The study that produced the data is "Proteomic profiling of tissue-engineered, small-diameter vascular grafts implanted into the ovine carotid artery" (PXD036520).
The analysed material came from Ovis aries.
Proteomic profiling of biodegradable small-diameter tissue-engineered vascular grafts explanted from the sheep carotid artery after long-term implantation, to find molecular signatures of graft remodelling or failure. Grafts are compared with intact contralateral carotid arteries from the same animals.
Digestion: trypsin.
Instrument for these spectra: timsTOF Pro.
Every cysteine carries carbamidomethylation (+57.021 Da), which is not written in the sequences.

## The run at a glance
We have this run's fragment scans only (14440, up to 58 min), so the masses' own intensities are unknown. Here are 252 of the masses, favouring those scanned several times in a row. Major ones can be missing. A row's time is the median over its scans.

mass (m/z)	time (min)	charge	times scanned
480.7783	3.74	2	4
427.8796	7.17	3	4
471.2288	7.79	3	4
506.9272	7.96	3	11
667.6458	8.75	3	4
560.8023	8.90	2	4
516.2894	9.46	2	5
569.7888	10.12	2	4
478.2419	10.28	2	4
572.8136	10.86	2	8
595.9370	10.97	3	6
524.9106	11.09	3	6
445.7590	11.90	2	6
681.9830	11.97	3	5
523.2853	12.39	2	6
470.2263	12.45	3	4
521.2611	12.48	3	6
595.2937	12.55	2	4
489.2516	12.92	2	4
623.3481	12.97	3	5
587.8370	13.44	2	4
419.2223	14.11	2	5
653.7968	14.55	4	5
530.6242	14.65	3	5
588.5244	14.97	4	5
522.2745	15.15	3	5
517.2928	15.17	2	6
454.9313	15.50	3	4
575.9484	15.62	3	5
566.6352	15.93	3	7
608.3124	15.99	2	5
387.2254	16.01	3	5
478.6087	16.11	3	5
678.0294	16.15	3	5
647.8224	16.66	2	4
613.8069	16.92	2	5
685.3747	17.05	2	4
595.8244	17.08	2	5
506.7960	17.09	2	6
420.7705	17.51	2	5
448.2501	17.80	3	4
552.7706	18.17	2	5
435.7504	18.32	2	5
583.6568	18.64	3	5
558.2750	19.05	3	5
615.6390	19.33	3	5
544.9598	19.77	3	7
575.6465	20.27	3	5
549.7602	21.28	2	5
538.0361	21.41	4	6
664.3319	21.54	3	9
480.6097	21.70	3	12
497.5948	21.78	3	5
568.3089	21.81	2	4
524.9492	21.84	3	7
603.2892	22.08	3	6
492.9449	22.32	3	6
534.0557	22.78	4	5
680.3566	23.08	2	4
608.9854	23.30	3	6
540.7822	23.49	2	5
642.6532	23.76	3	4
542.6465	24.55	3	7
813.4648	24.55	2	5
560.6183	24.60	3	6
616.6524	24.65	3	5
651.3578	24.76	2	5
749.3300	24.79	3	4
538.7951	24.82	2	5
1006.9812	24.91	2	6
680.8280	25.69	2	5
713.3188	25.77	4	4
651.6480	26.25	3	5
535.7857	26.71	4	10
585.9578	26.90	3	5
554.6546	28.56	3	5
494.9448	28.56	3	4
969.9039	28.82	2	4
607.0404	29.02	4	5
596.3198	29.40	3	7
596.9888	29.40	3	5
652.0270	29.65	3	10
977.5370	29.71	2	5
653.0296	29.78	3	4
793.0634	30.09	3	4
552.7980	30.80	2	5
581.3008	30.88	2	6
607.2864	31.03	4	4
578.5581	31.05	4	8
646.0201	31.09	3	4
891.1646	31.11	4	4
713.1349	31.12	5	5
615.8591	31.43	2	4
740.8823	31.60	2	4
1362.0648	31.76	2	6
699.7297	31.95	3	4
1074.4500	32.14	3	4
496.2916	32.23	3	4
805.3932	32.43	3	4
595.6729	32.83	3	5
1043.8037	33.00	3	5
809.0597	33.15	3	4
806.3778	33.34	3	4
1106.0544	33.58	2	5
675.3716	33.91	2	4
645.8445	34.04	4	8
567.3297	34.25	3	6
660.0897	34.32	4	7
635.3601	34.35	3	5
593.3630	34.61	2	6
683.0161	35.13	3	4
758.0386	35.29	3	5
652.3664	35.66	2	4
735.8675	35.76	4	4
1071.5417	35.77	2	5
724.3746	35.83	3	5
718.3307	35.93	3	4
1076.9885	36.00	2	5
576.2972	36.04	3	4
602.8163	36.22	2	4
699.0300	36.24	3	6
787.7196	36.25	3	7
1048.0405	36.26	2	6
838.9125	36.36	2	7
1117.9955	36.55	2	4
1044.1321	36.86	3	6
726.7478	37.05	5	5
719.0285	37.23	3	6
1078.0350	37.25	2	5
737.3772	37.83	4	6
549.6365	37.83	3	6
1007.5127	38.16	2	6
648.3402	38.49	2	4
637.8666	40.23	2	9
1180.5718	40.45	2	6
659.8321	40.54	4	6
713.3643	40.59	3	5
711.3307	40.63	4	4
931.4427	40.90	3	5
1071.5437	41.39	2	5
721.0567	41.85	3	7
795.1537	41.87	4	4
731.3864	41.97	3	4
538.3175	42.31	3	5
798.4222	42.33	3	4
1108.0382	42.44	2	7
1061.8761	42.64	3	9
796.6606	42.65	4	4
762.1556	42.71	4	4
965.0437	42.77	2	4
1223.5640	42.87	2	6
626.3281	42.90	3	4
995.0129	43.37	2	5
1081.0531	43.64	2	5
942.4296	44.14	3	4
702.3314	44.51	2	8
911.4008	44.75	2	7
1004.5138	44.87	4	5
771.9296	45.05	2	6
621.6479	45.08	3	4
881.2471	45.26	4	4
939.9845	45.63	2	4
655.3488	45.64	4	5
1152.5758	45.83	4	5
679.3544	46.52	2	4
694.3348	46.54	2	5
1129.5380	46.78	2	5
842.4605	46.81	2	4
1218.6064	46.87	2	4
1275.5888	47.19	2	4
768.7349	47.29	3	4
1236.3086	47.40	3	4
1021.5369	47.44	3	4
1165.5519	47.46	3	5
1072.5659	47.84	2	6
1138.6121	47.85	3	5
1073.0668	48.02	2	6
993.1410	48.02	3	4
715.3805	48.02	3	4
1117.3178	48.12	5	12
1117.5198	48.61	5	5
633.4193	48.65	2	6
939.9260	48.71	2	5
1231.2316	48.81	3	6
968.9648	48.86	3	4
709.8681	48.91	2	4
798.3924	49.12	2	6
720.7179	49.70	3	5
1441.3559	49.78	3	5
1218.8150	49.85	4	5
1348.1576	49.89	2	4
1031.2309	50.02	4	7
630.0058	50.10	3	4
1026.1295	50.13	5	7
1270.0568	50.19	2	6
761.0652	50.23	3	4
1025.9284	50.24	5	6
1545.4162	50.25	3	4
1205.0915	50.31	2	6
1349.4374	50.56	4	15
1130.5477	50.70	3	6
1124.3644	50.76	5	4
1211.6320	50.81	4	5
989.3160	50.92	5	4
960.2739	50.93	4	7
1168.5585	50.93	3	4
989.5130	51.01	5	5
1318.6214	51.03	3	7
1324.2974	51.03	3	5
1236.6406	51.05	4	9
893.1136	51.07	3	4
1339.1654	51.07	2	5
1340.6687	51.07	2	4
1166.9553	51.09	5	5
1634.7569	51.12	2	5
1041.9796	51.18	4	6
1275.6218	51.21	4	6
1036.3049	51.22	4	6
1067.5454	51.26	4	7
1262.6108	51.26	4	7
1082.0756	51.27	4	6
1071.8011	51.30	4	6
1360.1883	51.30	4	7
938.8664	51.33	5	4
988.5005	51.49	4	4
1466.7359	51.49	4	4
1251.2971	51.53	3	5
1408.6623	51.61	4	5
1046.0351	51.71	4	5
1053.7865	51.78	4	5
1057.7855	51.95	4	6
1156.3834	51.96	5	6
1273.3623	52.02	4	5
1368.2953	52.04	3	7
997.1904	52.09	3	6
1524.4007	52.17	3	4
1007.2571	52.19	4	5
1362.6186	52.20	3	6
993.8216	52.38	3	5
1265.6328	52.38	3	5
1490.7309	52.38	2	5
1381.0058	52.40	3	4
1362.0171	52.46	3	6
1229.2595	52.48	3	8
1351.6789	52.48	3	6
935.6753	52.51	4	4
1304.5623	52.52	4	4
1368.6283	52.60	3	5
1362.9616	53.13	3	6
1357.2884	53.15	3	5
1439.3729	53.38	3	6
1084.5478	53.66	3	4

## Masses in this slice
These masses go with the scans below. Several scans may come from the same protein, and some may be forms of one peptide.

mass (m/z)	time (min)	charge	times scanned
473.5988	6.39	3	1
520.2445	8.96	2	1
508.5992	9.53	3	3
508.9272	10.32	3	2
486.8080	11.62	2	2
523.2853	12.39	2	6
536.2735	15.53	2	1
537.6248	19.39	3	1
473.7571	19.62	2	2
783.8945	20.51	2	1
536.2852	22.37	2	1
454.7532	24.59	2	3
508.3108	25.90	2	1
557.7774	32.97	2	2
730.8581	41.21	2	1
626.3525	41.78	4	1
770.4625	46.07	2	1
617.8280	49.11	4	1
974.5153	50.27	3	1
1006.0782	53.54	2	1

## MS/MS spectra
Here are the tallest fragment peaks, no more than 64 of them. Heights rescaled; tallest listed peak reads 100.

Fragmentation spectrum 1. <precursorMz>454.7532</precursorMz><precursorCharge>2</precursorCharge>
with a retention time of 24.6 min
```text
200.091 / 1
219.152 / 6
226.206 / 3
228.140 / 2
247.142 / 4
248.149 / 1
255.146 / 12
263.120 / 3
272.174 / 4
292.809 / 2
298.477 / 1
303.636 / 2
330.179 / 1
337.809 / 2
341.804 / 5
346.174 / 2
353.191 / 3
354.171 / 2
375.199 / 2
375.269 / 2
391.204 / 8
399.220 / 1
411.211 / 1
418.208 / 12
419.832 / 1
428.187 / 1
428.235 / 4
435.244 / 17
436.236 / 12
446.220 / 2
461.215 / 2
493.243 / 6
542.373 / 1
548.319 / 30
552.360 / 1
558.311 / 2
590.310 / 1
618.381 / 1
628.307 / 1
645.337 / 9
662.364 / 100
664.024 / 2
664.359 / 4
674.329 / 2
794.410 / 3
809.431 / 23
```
Marked peaks:
y5 662.364
y4 548.319
y6 809.431
y3 435.244
y2-NH3 255.146
y3-NH3 418.208
y5-NH3 645.337
a2 219.152
b2 247.142
y2 272.174
Suggested sequence: VFNLYPR
Est. probability: 0.99
Competing matches: none found

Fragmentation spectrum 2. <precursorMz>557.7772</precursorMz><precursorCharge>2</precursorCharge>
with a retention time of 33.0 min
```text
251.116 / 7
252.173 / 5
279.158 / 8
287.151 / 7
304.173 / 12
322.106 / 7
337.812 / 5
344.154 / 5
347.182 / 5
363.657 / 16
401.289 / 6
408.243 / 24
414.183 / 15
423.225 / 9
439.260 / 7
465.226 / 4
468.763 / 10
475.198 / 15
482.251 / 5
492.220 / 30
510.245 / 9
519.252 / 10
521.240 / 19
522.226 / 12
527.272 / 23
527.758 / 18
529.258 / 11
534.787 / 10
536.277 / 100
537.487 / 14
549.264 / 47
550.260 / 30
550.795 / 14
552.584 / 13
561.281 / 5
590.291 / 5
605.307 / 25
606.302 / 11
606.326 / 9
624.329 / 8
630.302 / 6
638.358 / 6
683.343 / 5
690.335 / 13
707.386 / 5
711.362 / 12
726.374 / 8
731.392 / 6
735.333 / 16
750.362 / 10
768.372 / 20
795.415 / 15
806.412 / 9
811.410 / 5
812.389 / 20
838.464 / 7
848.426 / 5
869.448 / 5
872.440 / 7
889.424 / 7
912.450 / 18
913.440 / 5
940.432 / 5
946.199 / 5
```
Marked peaks:
parent-NH3^2 549.264
y4 492.220
y5 605.307
y6 768.372
y4-NH3 475.198
b4-NH3 606.302
y6-H2O 750.362
b3 510.245
b2 347.182
a3 482.251
y3-NH3 344.154
b7 940.432
Suggested sequence: [Carbamyl]-FRYLMGER
Est. probability: 0.85
Competing matches: something unlisted - 0.15

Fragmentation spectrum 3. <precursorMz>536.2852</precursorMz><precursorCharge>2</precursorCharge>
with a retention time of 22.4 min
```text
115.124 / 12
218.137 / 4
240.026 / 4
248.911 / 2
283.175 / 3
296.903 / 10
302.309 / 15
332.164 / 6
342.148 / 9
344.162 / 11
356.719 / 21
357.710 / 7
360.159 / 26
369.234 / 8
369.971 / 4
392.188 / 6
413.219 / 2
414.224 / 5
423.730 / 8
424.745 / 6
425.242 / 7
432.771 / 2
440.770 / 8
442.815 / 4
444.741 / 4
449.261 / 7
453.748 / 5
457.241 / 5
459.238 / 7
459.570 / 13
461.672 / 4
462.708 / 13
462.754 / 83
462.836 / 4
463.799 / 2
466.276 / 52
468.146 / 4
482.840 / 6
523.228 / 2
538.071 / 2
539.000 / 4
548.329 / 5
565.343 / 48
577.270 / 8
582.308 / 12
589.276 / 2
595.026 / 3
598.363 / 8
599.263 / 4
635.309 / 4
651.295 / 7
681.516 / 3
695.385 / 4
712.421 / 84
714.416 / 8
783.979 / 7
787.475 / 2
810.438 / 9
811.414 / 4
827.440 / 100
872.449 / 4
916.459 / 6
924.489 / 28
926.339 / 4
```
Marked peaks:
y6 827.440
y5 712.421
y7^2 462.754
y3 466.276
y4 565.343
y7 924.489
b3 360.159
b3-H2O 342.148
a3 332.164
y7-H2O^2 453.748
y4-NH3 548.329
y6^2 414.224
y5-NH3 695.385
y4^2 283.175
Suggested sequence: FPDFVYKR
Est. probability: 0.98
Competing matches: none found

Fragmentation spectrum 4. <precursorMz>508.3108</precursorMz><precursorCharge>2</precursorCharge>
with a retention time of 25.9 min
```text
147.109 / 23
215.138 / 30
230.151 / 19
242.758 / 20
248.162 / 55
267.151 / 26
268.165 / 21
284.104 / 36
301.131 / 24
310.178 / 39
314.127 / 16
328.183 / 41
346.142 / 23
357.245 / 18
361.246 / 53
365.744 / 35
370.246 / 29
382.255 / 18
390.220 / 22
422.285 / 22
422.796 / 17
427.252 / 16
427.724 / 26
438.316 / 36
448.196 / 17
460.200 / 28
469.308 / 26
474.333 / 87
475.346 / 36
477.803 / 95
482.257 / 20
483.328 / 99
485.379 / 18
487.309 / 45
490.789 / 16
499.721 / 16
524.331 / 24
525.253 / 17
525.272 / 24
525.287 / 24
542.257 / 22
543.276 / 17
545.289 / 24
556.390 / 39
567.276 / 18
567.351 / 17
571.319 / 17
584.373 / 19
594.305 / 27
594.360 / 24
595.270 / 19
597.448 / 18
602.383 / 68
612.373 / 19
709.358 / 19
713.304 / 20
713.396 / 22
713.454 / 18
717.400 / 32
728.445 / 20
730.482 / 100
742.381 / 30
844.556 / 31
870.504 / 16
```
Marked peaks:
y6 730.482
int(LKQL) 483.328
y4 474.333
y5 602.383
y2 248.162
y3 361.246
y6^2 365.744
int(LKQ) 370.246
b4-NH3 525.272
y7^2 422.285
y2-H2O 230.151
y5-H2O 584.373
y6-NH3 713.454
Suggested sequence: [Carbamyl]-ELKQLITK
Est. probability: 0.85
Competing matches: something unlisted - 0.15

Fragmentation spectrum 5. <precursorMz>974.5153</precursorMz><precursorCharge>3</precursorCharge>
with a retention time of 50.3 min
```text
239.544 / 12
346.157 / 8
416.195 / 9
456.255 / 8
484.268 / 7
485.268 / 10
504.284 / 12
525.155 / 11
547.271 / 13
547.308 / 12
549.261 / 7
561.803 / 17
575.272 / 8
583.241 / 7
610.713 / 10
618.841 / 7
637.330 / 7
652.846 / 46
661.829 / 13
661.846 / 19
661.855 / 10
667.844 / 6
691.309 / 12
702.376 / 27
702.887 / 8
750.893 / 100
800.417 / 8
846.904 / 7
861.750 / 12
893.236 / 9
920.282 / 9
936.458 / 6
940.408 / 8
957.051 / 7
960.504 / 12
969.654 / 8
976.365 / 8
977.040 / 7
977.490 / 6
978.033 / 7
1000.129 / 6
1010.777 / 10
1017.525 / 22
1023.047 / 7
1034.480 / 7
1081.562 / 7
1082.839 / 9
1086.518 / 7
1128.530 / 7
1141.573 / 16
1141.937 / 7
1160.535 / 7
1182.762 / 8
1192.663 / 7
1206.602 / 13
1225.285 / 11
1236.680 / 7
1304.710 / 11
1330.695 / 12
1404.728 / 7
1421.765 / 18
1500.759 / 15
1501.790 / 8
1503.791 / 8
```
Marked peaks:
y14^2 750.893
b12-H2O^2 652.846
y13^2 702.376
y10 1017.525
b13 1421.765
b10^2 561.803
y14 1500.759
y5 547.308
y9 960.504
b5 504.284
b12-H2O 1304.710
b12^2 661.855
y15^2 800.417
b14-NH3 1501.790
b13-NH3^2 702.887
b13-NH3 1404.728
Suggested sequence: GLYGIKEDVFLSVPCILGQN[Deamidated]GISDVVK
Est. probability: 0.80
Competing matches: GLYGIKEDVFLSVPCILGQ[Deamidated]NGISDVVK - 0.05

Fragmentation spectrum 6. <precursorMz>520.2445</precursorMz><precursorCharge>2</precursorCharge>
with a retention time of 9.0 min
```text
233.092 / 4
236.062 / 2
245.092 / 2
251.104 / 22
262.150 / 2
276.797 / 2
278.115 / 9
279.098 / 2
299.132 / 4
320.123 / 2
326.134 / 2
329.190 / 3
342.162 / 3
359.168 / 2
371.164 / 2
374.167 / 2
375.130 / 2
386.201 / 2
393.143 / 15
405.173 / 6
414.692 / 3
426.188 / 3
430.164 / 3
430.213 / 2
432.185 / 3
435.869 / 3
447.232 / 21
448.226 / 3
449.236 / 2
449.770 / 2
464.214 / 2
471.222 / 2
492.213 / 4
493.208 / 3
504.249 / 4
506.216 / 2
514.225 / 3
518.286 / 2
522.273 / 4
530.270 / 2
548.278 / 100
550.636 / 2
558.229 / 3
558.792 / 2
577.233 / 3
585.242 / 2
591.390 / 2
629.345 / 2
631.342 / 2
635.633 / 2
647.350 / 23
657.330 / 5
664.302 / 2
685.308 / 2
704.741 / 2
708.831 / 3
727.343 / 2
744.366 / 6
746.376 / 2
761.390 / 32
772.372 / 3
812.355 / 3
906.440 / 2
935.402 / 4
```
Marked peaks:
y5 548.278
y7 761.390
y6 647.350
a2 251.104
y4 447.232
b3 393.143
int(YN) 278.115
y7-NH3 744.366
b4 492.213
y8-H2O 906.440
y2 262.150
int(TANS) 374.167
b2 279.098
a4 464.214
y4-NH3 430.213
y5-H2O 530.270
y3-NH3 359.168
b3-H2O 375.130
y6-H2O 629.345
b6 664.302
Suggested sequence: DYNVTANSR
Est. probability: 0.99
Competing matches: none found

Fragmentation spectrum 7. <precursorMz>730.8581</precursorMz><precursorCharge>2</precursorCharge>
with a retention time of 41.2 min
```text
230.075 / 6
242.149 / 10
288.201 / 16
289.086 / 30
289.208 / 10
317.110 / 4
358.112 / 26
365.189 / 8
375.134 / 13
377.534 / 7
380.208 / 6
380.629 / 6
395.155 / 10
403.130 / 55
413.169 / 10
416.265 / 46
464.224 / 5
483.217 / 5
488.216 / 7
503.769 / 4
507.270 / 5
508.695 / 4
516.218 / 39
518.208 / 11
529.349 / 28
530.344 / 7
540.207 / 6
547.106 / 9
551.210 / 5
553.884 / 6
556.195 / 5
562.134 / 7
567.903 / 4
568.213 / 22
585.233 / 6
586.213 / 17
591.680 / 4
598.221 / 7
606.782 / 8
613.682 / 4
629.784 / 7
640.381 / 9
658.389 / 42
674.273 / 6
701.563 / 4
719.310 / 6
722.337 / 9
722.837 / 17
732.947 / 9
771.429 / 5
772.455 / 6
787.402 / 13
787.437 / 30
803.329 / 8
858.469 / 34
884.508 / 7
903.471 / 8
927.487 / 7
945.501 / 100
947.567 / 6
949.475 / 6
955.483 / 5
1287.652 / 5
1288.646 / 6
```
Marked peaks:
y8 945.501
b3 403.130
y3 416.265
y5 658.389
b4 516.218
y7 858.469
b2 289.086
y6 787.437
y4 529.349
b5-NH3 586.213
y2 288.201
a3 375.134
int(IQ) 242.149
y5-H2O 640.381
parent-NH3^2 722.337
b7 803.329
y8-H2O 927.487
a4 488.216
b5-H2O 585.233
y11 13C 1288.646
b6 674.273
y11 1287.652
Suggested sequence: [Acetyl]-MDNLSAEEIQLR
Est. probability: 0.99
Competing matches: none found

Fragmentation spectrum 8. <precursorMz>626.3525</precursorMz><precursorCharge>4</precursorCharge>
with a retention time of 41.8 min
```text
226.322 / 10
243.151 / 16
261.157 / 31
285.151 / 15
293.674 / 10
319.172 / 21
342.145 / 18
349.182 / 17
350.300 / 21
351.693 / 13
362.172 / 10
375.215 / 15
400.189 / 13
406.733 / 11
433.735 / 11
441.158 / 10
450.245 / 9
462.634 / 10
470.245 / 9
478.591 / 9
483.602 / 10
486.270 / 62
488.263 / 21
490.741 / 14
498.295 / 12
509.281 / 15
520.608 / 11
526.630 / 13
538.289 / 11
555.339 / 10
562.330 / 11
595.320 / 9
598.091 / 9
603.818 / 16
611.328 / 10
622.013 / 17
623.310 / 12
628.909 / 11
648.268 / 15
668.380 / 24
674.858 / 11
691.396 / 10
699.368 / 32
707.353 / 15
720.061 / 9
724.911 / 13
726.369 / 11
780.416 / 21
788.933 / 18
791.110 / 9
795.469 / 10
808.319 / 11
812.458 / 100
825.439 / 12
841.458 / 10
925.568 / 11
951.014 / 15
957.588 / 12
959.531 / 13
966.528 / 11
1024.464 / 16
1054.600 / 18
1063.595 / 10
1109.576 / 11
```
Marked peaks:
y4 486.270
y2 261.157
y13-NH3^2 780.416
y13^2 788.933
b9 1054.600
b16-NH3^2 951.014
y8^2 490.741
b16^2 959.531
y12^2 724.911
y10^2 611.328
y12^3 483.602
Suggested sequence: [Carbamyl]-ATLKDQLIQNLLKEEHVPQNK
Est. probability: 0.25
Competing matches: ATLK[Carbamyl]DQLIQNLLKEEHVPQNK - 0.10; something unlisted - 0.65

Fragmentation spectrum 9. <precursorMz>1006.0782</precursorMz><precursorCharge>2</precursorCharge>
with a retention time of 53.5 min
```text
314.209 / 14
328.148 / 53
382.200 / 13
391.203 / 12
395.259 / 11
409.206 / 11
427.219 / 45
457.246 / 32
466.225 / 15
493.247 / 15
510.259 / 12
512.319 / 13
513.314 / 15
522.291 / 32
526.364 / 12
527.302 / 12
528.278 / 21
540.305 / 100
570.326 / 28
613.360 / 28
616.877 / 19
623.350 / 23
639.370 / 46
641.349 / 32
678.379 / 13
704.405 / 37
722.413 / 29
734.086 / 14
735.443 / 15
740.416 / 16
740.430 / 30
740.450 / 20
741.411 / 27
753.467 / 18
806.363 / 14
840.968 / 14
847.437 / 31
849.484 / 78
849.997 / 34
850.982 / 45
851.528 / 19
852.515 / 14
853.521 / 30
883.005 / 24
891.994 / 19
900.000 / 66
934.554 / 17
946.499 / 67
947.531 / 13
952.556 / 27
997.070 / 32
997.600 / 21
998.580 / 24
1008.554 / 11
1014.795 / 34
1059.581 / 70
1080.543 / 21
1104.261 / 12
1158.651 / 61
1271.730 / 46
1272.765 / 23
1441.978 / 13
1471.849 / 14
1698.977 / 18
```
Marked peaks:
b5 540.305
y14^2 849.484
y8 1059.581
y7 946.499
y15^2 900.000
y9 1158.651
int(TPE) 328.148
int(PETVLV) 639.370
y10 1271.730
int(PETV) 427.219
y3 457.246
b5-H2O 522.291
b6 641.349
parent-H2O^2 997.070
y6 847.437
b7-H2O 722.413
y4 570.326
b9 952.556
b9-H2O 934.554
b7 740.416
b3 314.209
y14-NH3^2 840.968
y12 1471.849
y16-H2O^2 947.531
Suggested sequence: VLTPETVLVLVNYIYFK
Est. probability: 0.99
Competing matches: none found

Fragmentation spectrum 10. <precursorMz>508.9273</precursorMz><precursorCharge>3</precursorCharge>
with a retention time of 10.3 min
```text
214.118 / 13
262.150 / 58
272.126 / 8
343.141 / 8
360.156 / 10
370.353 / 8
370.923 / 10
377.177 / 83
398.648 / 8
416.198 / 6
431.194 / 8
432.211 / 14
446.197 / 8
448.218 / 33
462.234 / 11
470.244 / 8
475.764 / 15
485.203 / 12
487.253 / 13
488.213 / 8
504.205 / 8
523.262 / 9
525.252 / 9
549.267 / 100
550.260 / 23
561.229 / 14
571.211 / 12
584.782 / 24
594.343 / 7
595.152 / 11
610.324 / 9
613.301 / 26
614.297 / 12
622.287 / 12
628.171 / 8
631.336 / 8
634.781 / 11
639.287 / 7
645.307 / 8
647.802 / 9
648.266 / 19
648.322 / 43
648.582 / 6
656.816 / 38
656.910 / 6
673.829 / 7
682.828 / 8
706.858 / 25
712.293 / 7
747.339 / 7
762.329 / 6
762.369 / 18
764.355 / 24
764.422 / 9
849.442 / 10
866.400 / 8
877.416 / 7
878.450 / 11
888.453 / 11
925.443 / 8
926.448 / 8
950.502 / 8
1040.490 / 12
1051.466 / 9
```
Marked peaks:
y5 549.267
y3 377.177
y2 262.150
y6 648.322
y12^2 656.816
y4 448.218
y11^2 613.301
y10^2 584.782
y7 762.369
int(NV) 214.118
y3-NH3 360.156
y12-H2O^2 647.802
y4-NH3 431.194
y8 13C 926.448
y8 925.443
Suggested sequence: IVSGKDYNVTAN[Deamidated]SR
Est. probability: 0.99
Competing matches: none found

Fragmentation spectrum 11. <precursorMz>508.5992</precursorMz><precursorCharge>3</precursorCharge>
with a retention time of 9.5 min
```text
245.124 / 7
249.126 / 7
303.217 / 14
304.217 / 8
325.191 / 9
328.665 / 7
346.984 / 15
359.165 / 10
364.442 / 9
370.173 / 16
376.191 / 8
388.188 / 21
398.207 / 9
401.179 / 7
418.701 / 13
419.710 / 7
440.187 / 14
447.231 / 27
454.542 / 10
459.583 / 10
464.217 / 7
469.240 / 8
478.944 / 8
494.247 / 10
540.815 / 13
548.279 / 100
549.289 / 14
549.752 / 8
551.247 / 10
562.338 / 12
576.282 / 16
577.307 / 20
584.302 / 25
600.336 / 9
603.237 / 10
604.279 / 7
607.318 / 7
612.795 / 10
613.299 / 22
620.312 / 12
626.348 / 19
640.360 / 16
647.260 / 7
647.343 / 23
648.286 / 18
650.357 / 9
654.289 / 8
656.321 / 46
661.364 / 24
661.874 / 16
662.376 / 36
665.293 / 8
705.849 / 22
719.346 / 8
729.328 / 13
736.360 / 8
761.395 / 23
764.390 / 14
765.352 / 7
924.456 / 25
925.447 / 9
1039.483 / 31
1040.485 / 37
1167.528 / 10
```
Compared with scan 10, this peptide measures about 0.98 Da lighter. Shifted by that mass: scan 10's y3 to 376.191, y4 to 447.231, y5 to 548.279, y6 to 647.343, y7 to 761.395.
Marked peaks:
y5 548.279
y12^2 656.321
y9 13C 1040.485
y9 1039.483
y4 447.231
y10^2 584.302
y8 924.456
y6 647.343
y7 761.395
y13^2 705.849
y11^2 612.795
y3-NH3 359.165
b6 600.336
y3 376.191
y11-NH3^2 604.279
int(GKDY) 464.217
y2-NH3 245.124
Suggested sequence: IVSGKDYNVTANSR
Est. probability: 0.99
Competing matches: none found

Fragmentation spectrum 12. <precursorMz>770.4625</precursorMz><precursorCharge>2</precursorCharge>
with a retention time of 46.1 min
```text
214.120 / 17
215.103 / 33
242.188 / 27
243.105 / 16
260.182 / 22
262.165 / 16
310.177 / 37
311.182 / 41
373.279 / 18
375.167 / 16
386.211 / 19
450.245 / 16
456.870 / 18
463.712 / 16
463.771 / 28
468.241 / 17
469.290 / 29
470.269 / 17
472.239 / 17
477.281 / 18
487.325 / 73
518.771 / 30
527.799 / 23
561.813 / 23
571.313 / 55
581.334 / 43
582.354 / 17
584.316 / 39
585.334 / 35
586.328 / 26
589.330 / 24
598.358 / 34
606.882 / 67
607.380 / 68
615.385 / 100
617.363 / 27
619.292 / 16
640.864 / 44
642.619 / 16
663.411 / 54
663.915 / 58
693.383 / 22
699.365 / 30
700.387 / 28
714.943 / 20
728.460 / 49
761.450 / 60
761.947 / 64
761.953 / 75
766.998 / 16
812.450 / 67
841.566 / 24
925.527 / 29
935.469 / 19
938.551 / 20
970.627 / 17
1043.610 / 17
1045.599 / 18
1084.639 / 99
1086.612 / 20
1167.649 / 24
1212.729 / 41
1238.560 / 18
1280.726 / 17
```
Marked peaks:
y5 615.385
y9 1084.639
parent-H2O^2 13C 761.953
y4 487.325
b7 812.450
parent-NH3^2 761.947
parent-H2O^2 761.450
y11^2 13C 663.915
b5 571.313
y11^2 663.411
y6 728.460
b11^2 640.864
y10 1212.729
b10^2 584.316
b3-H2O 310.177
y5-NH3 598.358
b2 215.103
b6 699.365
b8 925.527
y2-H2O 242.188
y7 841.566
b10 1167.649
y3 373.279
b11 1280.726
Suggested sequence: [Acetyl]-ATLKDQLIQNLLK
Est. probability: 0.99
Competing matches: none found

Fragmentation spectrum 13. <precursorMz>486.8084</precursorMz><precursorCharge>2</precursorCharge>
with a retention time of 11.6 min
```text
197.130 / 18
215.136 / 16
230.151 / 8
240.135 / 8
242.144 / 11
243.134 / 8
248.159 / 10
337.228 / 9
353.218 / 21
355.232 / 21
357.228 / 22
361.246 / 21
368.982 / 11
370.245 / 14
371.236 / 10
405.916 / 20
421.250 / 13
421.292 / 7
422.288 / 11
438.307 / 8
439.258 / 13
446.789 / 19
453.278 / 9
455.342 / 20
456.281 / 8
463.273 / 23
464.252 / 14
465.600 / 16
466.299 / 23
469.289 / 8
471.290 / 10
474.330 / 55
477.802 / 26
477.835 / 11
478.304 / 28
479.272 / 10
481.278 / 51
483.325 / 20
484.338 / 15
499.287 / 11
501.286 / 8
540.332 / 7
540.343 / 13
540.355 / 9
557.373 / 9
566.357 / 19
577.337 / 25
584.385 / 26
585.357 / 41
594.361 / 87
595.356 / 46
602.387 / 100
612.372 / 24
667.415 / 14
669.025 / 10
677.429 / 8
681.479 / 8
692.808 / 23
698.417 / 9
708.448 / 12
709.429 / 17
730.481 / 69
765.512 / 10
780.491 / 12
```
Relative to scan 4, this peptide measures about 43.00 Da lighter. Shared peaks include scan 4's y2, y3, y4, y5, y6 and y7^2.
Marked peaks:
y5 602.387
b5-H2O 594.361
y6 730.481
y4 474.330
b4-H2O 481.278
b5-NH3 595.356
y5-NH3 585.357
parent-H2O^2 13C 478.304
parent-H2O^2 477.802
y5-H2O 584.385
b5 612.372
y6-NH3^2 357.228
b3-H2O 353.218
int(QLI) 355.232
y3 361.246
a2 215.136
int(LKQ) 370.245
b4 499.287
y7^2 422.288
y2 248.159
a4 471.290
b3 371.236
b2 243.134
int(QLIT) 456.281
y2-H2O 230.151
Suggested sequence: ELKQLITK
Est. probability: 0.99
Competing matches: none found

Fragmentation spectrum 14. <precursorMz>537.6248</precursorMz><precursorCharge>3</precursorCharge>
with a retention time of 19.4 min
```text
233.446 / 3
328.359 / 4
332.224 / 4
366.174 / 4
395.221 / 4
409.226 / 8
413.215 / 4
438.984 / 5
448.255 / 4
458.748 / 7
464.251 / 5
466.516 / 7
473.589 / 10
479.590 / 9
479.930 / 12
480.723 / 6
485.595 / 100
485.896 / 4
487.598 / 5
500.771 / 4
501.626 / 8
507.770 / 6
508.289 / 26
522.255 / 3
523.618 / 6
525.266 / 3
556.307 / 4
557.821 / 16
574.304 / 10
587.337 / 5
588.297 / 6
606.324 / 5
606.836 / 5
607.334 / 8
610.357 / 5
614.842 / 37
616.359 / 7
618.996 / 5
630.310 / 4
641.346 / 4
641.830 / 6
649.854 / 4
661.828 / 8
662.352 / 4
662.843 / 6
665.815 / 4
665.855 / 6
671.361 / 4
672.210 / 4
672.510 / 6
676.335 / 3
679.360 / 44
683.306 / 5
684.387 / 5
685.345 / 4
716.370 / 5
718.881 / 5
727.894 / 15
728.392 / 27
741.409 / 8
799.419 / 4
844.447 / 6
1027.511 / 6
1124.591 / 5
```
Marked peaks:
y12^3 485.595
y11^2 679.360
y10^2 614.842
y8^2 508.289
y9^2 557.821
y12^2 727.894
y4 574.304
y7^2 458.748
b12^2 718.881
y10-NH3^2 606.324
y6-H2O 799.419
Suggested sequence: [Carbamyl]-LPENVVVKDQDRR
Est. probability: 0.85
Competing matches: something unlisted - 0.15

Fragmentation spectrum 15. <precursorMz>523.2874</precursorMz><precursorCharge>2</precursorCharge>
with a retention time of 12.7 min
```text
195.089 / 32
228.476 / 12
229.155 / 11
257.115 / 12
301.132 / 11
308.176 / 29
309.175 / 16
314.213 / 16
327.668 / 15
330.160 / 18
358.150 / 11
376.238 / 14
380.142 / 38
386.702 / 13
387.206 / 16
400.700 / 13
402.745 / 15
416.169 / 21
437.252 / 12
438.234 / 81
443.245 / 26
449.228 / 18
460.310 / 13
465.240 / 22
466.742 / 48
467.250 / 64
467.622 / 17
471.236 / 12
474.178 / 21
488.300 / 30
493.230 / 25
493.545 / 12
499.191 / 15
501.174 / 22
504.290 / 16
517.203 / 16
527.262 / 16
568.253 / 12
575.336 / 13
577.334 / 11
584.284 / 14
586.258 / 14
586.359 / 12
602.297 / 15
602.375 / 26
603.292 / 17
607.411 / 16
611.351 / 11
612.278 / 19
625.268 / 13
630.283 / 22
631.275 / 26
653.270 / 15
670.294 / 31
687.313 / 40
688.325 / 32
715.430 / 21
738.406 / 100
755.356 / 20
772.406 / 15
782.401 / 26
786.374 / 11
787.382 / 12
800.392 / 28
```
Marked peaks:
y6 738.406
y7^2 438.234
y8^2 466.742
b6 687.313
int(YDT) 380.142
b3 308.176
b7 800.392
int(YDTL) 493.230
int(HYDT) 517.203
b5 586.258
y4 460.310
y5 575.336
b7^2 400.700
b5-H2O 568.253
b4 471.236
y2-NH3 229.155
int(GHY) 358.150
Suggested sequence: LGHYDTLVK
Est. probability: 0.99
Competing matches: none found

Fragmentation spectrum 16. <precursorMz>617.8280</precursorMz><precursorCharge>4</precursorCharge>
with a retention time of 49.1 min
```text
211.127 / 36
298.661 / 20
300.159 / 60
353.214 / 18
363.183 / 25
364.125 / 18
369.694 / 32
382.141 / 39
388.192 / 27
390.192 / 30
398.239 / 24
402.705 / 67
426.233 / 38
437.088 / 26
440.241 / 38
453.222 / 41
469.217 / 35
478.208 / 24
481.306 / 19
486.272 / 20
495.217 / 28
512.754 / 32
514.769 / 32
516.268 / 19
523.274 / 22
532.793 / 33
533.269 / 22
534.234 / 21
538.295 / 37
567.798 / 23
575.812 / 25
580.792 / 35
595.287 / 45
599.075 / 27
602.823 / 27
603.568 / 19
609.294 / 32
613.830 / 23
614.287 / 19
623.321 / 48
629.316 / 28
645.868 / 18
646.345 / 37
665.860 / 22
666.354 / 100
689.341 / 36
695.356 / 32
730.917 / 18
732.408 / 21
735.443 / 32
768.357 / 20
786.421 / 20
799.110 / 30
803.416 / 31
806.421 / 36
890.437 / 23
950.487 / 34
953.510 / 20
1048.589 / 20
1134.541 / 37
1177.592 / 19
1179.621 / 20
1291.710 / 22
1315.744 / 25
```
Marked peaks:
y5 666.354
int(LEG) 300.159
b7^2 440.241
y4 538.295
b11^2 646.345
b10-H2O^2 580.792
y7 950.487
y17^3 695.356
y6 803.416
b5 629.316
int(GIIN) 398.239
y8-H2O^2 523.274
b9^2 533.269
b11 1291.710
y13-H2O^2 786.421
y9 1177.592
y12^2 730.917
Suggested sequence: [Acetyl]-TKLEDHLEGIINIFHQYSIR
Est. probability: 0.99
Competing matches: none found

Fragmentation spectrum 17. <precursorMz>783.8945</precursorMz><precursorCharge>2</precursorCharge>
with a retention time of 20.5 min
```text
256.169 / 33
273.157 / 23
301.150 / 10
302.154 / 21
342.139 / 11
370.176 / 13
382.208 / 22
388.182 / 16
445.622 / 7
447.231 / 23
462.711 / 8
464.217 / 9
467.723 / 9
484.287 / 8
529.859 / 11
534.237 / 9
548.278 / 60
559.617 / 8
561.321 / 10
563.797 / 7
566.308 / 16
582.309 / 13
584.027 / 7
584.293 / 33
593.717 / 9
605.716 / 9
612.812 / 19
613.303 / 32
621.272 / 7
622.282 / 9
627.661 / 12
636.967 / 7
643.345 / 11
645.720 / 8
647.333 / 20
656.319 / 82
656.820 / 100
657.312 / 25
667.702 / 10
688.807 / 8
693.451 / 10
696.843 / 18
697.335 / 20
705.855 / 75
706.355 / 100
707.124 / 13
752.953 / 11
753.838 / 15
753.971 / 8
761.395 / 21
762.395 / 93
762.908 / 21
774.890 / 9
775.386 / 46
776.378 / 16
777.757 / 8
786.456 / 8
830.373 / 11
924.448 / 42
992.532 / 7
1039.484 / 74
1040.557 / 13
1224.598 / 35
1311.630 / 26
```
Relative to scan 11, this peptide measures about 43.00 Da heavier. The peaks in common include that scan's y4, y5, y7, y8, y9, y10^2, y12^2 and y13^2. Moved by the same mass: scan 11's b6 to 643.345.
Marked peaks:
y13^2 13C 706.355
y12^2 13C 656.820
y12^2 656.319
y13^2 705.855
y9 1039.484
y5 548.278
parent-NH3^2 775.386
y8 924.448
y11 1224.598
b2 256.169
y10^2 584.293
y12 1311.630
int(SGK) 273.157
y4 447.231
b4-H2O 382.208
y7 761.395
y13-NH3^2 697.335
y11^2 612.812
b13^2 696.843
int(SGKD) 388.182
b6 643.345
int(GKD) 301.150
int(GKDY) 464.217
parent-H2O^2 774.890
Suggested sequence: [Carbamyl]-IVSGKDYNVTANSR
Est. probability: 0.90
Competing matches: none found

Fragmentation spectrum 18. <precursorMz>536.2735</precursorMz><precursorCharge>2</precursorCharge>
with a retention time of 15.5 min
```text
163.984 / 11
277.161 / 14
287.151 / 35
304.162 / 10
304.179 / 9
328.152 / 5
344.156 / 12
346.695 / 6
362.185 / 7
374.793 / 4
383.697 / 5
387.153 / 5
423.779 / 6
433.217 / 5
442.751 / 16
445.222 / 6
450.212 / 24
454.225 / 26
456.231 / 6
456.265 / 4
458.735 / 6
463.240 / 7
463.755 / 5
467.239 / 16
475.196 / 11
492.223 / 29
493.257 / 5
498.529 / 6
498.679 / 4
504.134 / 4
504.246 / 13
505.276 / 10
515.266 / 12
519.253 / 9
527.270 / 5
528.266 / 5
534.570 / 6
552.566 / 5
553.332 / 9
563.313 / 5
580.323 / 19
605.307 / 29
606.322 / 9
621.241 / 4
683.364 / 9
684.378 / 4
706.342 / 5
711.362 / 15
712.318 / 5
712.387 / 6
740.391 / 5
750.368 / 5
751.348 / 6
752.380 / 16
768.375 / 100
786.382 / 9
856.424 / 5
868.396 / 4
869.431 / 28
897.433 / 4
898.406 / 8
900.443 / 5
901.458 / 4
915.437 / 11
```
Relative to scan 2, the neutral mass is about 43.01 Da lighter. Recurring here: scan 2's y4 and y5. Moved by the same mass: that scan's b2 to 304.179, b3 to 467.239, b7 to 897.433.
Marked peaks:
b6 768.375
b2-NH3 287.151
y4 492.223
y5 605.307
a7 869.431
y7-NH3^2 454.225
b3-NH3 450.212
b4 580.323
b3 467.239
b5 711.362
y3-NH3 344.156
y4-NH3 475.196
y2 304.162
b2 304.179
a5 683.364
b6-NH3 751.348
a6 740.391
b6-H2O 750.368
parent-H2O^2 527.270
b7 897.433
Suggested sequence: FRYLMGER
Est. probability: 0.99
Competing matches: none found

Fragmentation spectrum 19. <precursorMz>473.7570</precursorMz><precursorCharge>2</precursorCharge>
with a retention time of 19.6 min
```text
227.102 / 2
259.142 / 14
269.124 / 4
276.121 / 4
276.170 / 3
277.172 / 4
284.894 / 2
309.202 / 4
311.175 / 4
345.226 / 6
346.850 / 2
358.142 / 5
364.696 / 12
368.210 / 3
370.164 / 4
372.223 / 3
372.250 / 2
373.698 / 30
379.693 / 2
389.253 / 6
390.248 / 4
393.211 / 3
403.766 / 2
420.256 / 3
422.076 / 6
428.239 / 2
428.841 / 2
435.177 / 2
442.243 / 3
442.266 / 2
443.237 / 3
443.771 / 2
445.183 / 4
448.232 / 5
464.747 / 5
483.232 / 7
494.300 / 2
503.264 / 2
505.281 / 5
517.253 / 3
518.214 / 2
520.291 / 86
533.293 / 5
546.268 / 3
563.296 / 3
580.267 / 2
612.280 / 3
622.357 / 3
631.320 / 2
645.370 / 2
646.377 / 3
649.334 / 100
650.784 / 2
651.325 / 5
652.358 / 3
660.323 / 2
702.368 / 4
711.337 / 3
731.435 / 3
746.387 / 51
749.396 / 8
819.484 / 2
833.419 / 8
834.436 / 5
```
Marked peaks:
y5 649.334
y4 520.291
y6 746.387
y6^2 373.698
y2-NH3 259.142
y6-H2O^2 364.696
y7 833.419
y3 389.253
parent-H2O^2 464.747
int(PEM) 358.142
y3-NH3 372.223
y2 276.170
int(PE) 227.102
y4-NH3 503.264
y5-H2O 631.320
Suggested sequence: LSPEMLTR
Est. probability: 0.99
Competing matches: none found

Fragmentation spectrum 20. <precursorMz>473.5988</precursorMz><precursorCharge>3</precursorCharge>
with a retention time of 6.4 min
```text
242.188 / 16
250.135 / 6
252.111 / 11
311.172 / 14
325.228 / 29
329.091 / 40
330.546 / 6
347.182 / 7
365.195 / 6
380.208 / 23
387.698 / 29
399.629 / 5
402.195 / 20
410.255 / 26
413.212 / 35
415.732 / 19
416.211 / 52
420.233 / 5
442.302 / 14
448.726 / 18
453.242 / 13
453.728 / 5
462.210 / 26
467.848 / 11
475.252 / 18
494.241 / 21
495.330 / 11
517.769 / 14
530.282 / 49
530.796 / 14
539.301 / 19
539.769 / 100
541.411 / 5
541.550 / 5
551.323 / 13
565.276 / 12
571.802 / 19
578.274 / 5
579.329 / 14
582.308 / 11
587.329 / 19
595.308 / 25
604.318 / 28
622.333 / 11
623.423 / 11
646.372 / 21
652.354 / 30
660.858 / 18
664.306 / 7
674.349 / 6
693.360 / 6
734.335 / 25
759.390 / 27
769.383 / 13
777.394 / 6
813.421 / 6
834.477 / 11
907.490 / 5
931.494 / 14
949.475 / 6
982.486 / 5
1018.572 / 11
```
Marked peaks:
y9^2 539.769
y3 413.212
y10-NH3^2 595.308
b4 442.302
y6 769.383
b5-H2O 495.330
y5-H2O 622.333
y7^2 453.728
Suggested sequence: VLKTAHENIHKE
Est. probability: 0.90
Competing matches: none found

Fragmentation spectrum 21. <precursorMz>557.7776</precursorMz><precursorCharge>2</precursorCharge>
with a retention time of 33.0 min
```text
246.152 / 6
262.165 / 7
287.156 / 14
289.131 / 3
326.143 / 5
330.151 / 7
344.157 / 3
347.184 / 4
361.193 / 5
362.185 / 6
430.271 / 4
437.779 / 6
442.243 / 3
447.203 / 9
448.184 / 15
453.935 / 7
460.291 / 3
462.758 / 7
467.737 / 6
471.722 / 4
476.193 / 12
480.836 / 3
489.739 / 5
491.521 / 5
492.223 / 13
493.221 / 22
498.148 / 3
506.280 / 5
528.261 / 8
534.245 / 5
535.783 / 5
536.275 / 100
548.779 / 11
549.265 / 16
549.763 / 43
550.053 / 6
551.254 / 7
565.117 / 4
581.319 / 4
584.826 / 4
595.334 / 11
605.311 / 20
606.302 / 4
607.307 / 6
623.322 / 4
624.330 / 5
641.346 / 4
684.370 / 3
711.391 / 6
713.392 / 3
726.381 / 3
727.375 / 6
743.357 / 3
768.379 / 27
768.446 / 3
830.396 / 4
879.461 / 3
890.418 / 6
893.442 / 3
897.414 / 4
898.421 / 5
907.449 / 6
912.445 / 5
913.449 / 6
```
Marked peaks:
y6 768.379
b3-NH3 493.221
y5 605.311
parent-NH3^2 549.265
y4 492.223
parent-H2O^2 548.779
b2-NH3 330.151
y7-NH3 907.449
b4 623.322
b2 347.184
b4-NH3 606.302
y3-NH3 344.157
Suggested sequence: [Carbamyl]-FRYLMGER
Est. probability: 0.40
Competing matches: something unlisted - 0.60

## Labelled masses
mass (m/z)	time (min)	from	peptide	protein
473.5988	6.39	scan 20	VLKTAHENIHKE	Protein S100 (A0A836D6Y9)
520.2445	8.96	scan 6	DYNVTANSR	LDHA
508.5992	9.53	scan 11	IVSGKDYNVTANSR	LDHA
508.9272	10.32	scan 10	IVSGKDYNVTAN[Deamidated]SR	LDHA
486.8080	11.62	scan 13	ELKQLITK	Protein S100 (A0A836D6Y9)
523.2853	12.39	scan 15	LGHYDTLVK	Protein S100 (A0A836D6Y9)
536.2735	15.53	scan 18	FRYLMGER	LDHA
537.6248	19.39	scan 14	[Carbamyl]-LPENVVVKDQDRR	Serpin domain-containing protein (A0A835ZPL0)
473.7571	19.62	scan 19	LSPEMLTR	a variant or close relative of Serpin domain-containing protein (A0A835ZPL0)
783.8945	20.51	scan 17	[Carbamyl]-IVSGKDYNVTANSR	LDHA
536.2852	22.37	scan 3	FPDFVYKR	DPYSL2
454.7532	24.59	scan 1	VFNLYPR	DPYSL2
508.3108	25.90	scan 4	[Carbamyl]-ELKQLITK	Protein S100 (A0A836D6Y9)
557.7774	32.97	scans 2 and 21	[Carbamyl]-FRYLMGER	LDHA
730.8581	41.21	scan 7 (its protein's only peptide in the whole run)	[Acetyl]-MDNLSAEEIQLR	SNAP23 (rests on one peptide)
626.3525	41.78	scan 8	[Carbamyl]-ATLKDQLIQNLLKEEHVPQNK (only a guess)	LDHA, if the peptide is right
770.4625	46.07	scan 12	[Acetyl]-ATLKDQLIQNLLK	LDHA
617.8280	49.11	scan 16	[Acetyl]-TKLEDHLEGIINIFHQYSIR	Protein S100 (A0A836D6Y9)
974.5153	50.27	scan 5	GLYGIKEDVFLSVPCILGQN[Deamidated]GISDVVK (site uncertain)	LDHA
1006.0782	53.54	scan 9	VLTPETVLVLVNYIYFK	Serpin domain-containing protein (A0A835ZPL0)

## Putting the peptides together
- Scans 1 and 3: 2 peptides of Dihydropyrimidinase like 2 (DPYSL2, A0AC11BP51). These scans cover residues 336-342 and 419-426 of its 517 residues.
- Scans 2, 5, 6, 10, 11, 12, 17 and 18: 5 peptides of Lactate dehydrogenase A (LDHA, A0AC11ENG0). These scans cover residues 93-105, 168-181, 261-268 and 370-396 of its 423 residues. Scans 8 and 21 may belong here too.
- Scans 4, 13, 15, 16 and 20: 4 peptides of Protein S100 (JEQ12_000892, A0A836D6Y9). These scans cover residues 2-30, 32-39 and 81-92 of its 92 residues.
- Scans 9, 14 and 19: 3 peptides of Serpin domain-containing protein (JEQ12_008022, A0A835ZPL0) or of its close relatives.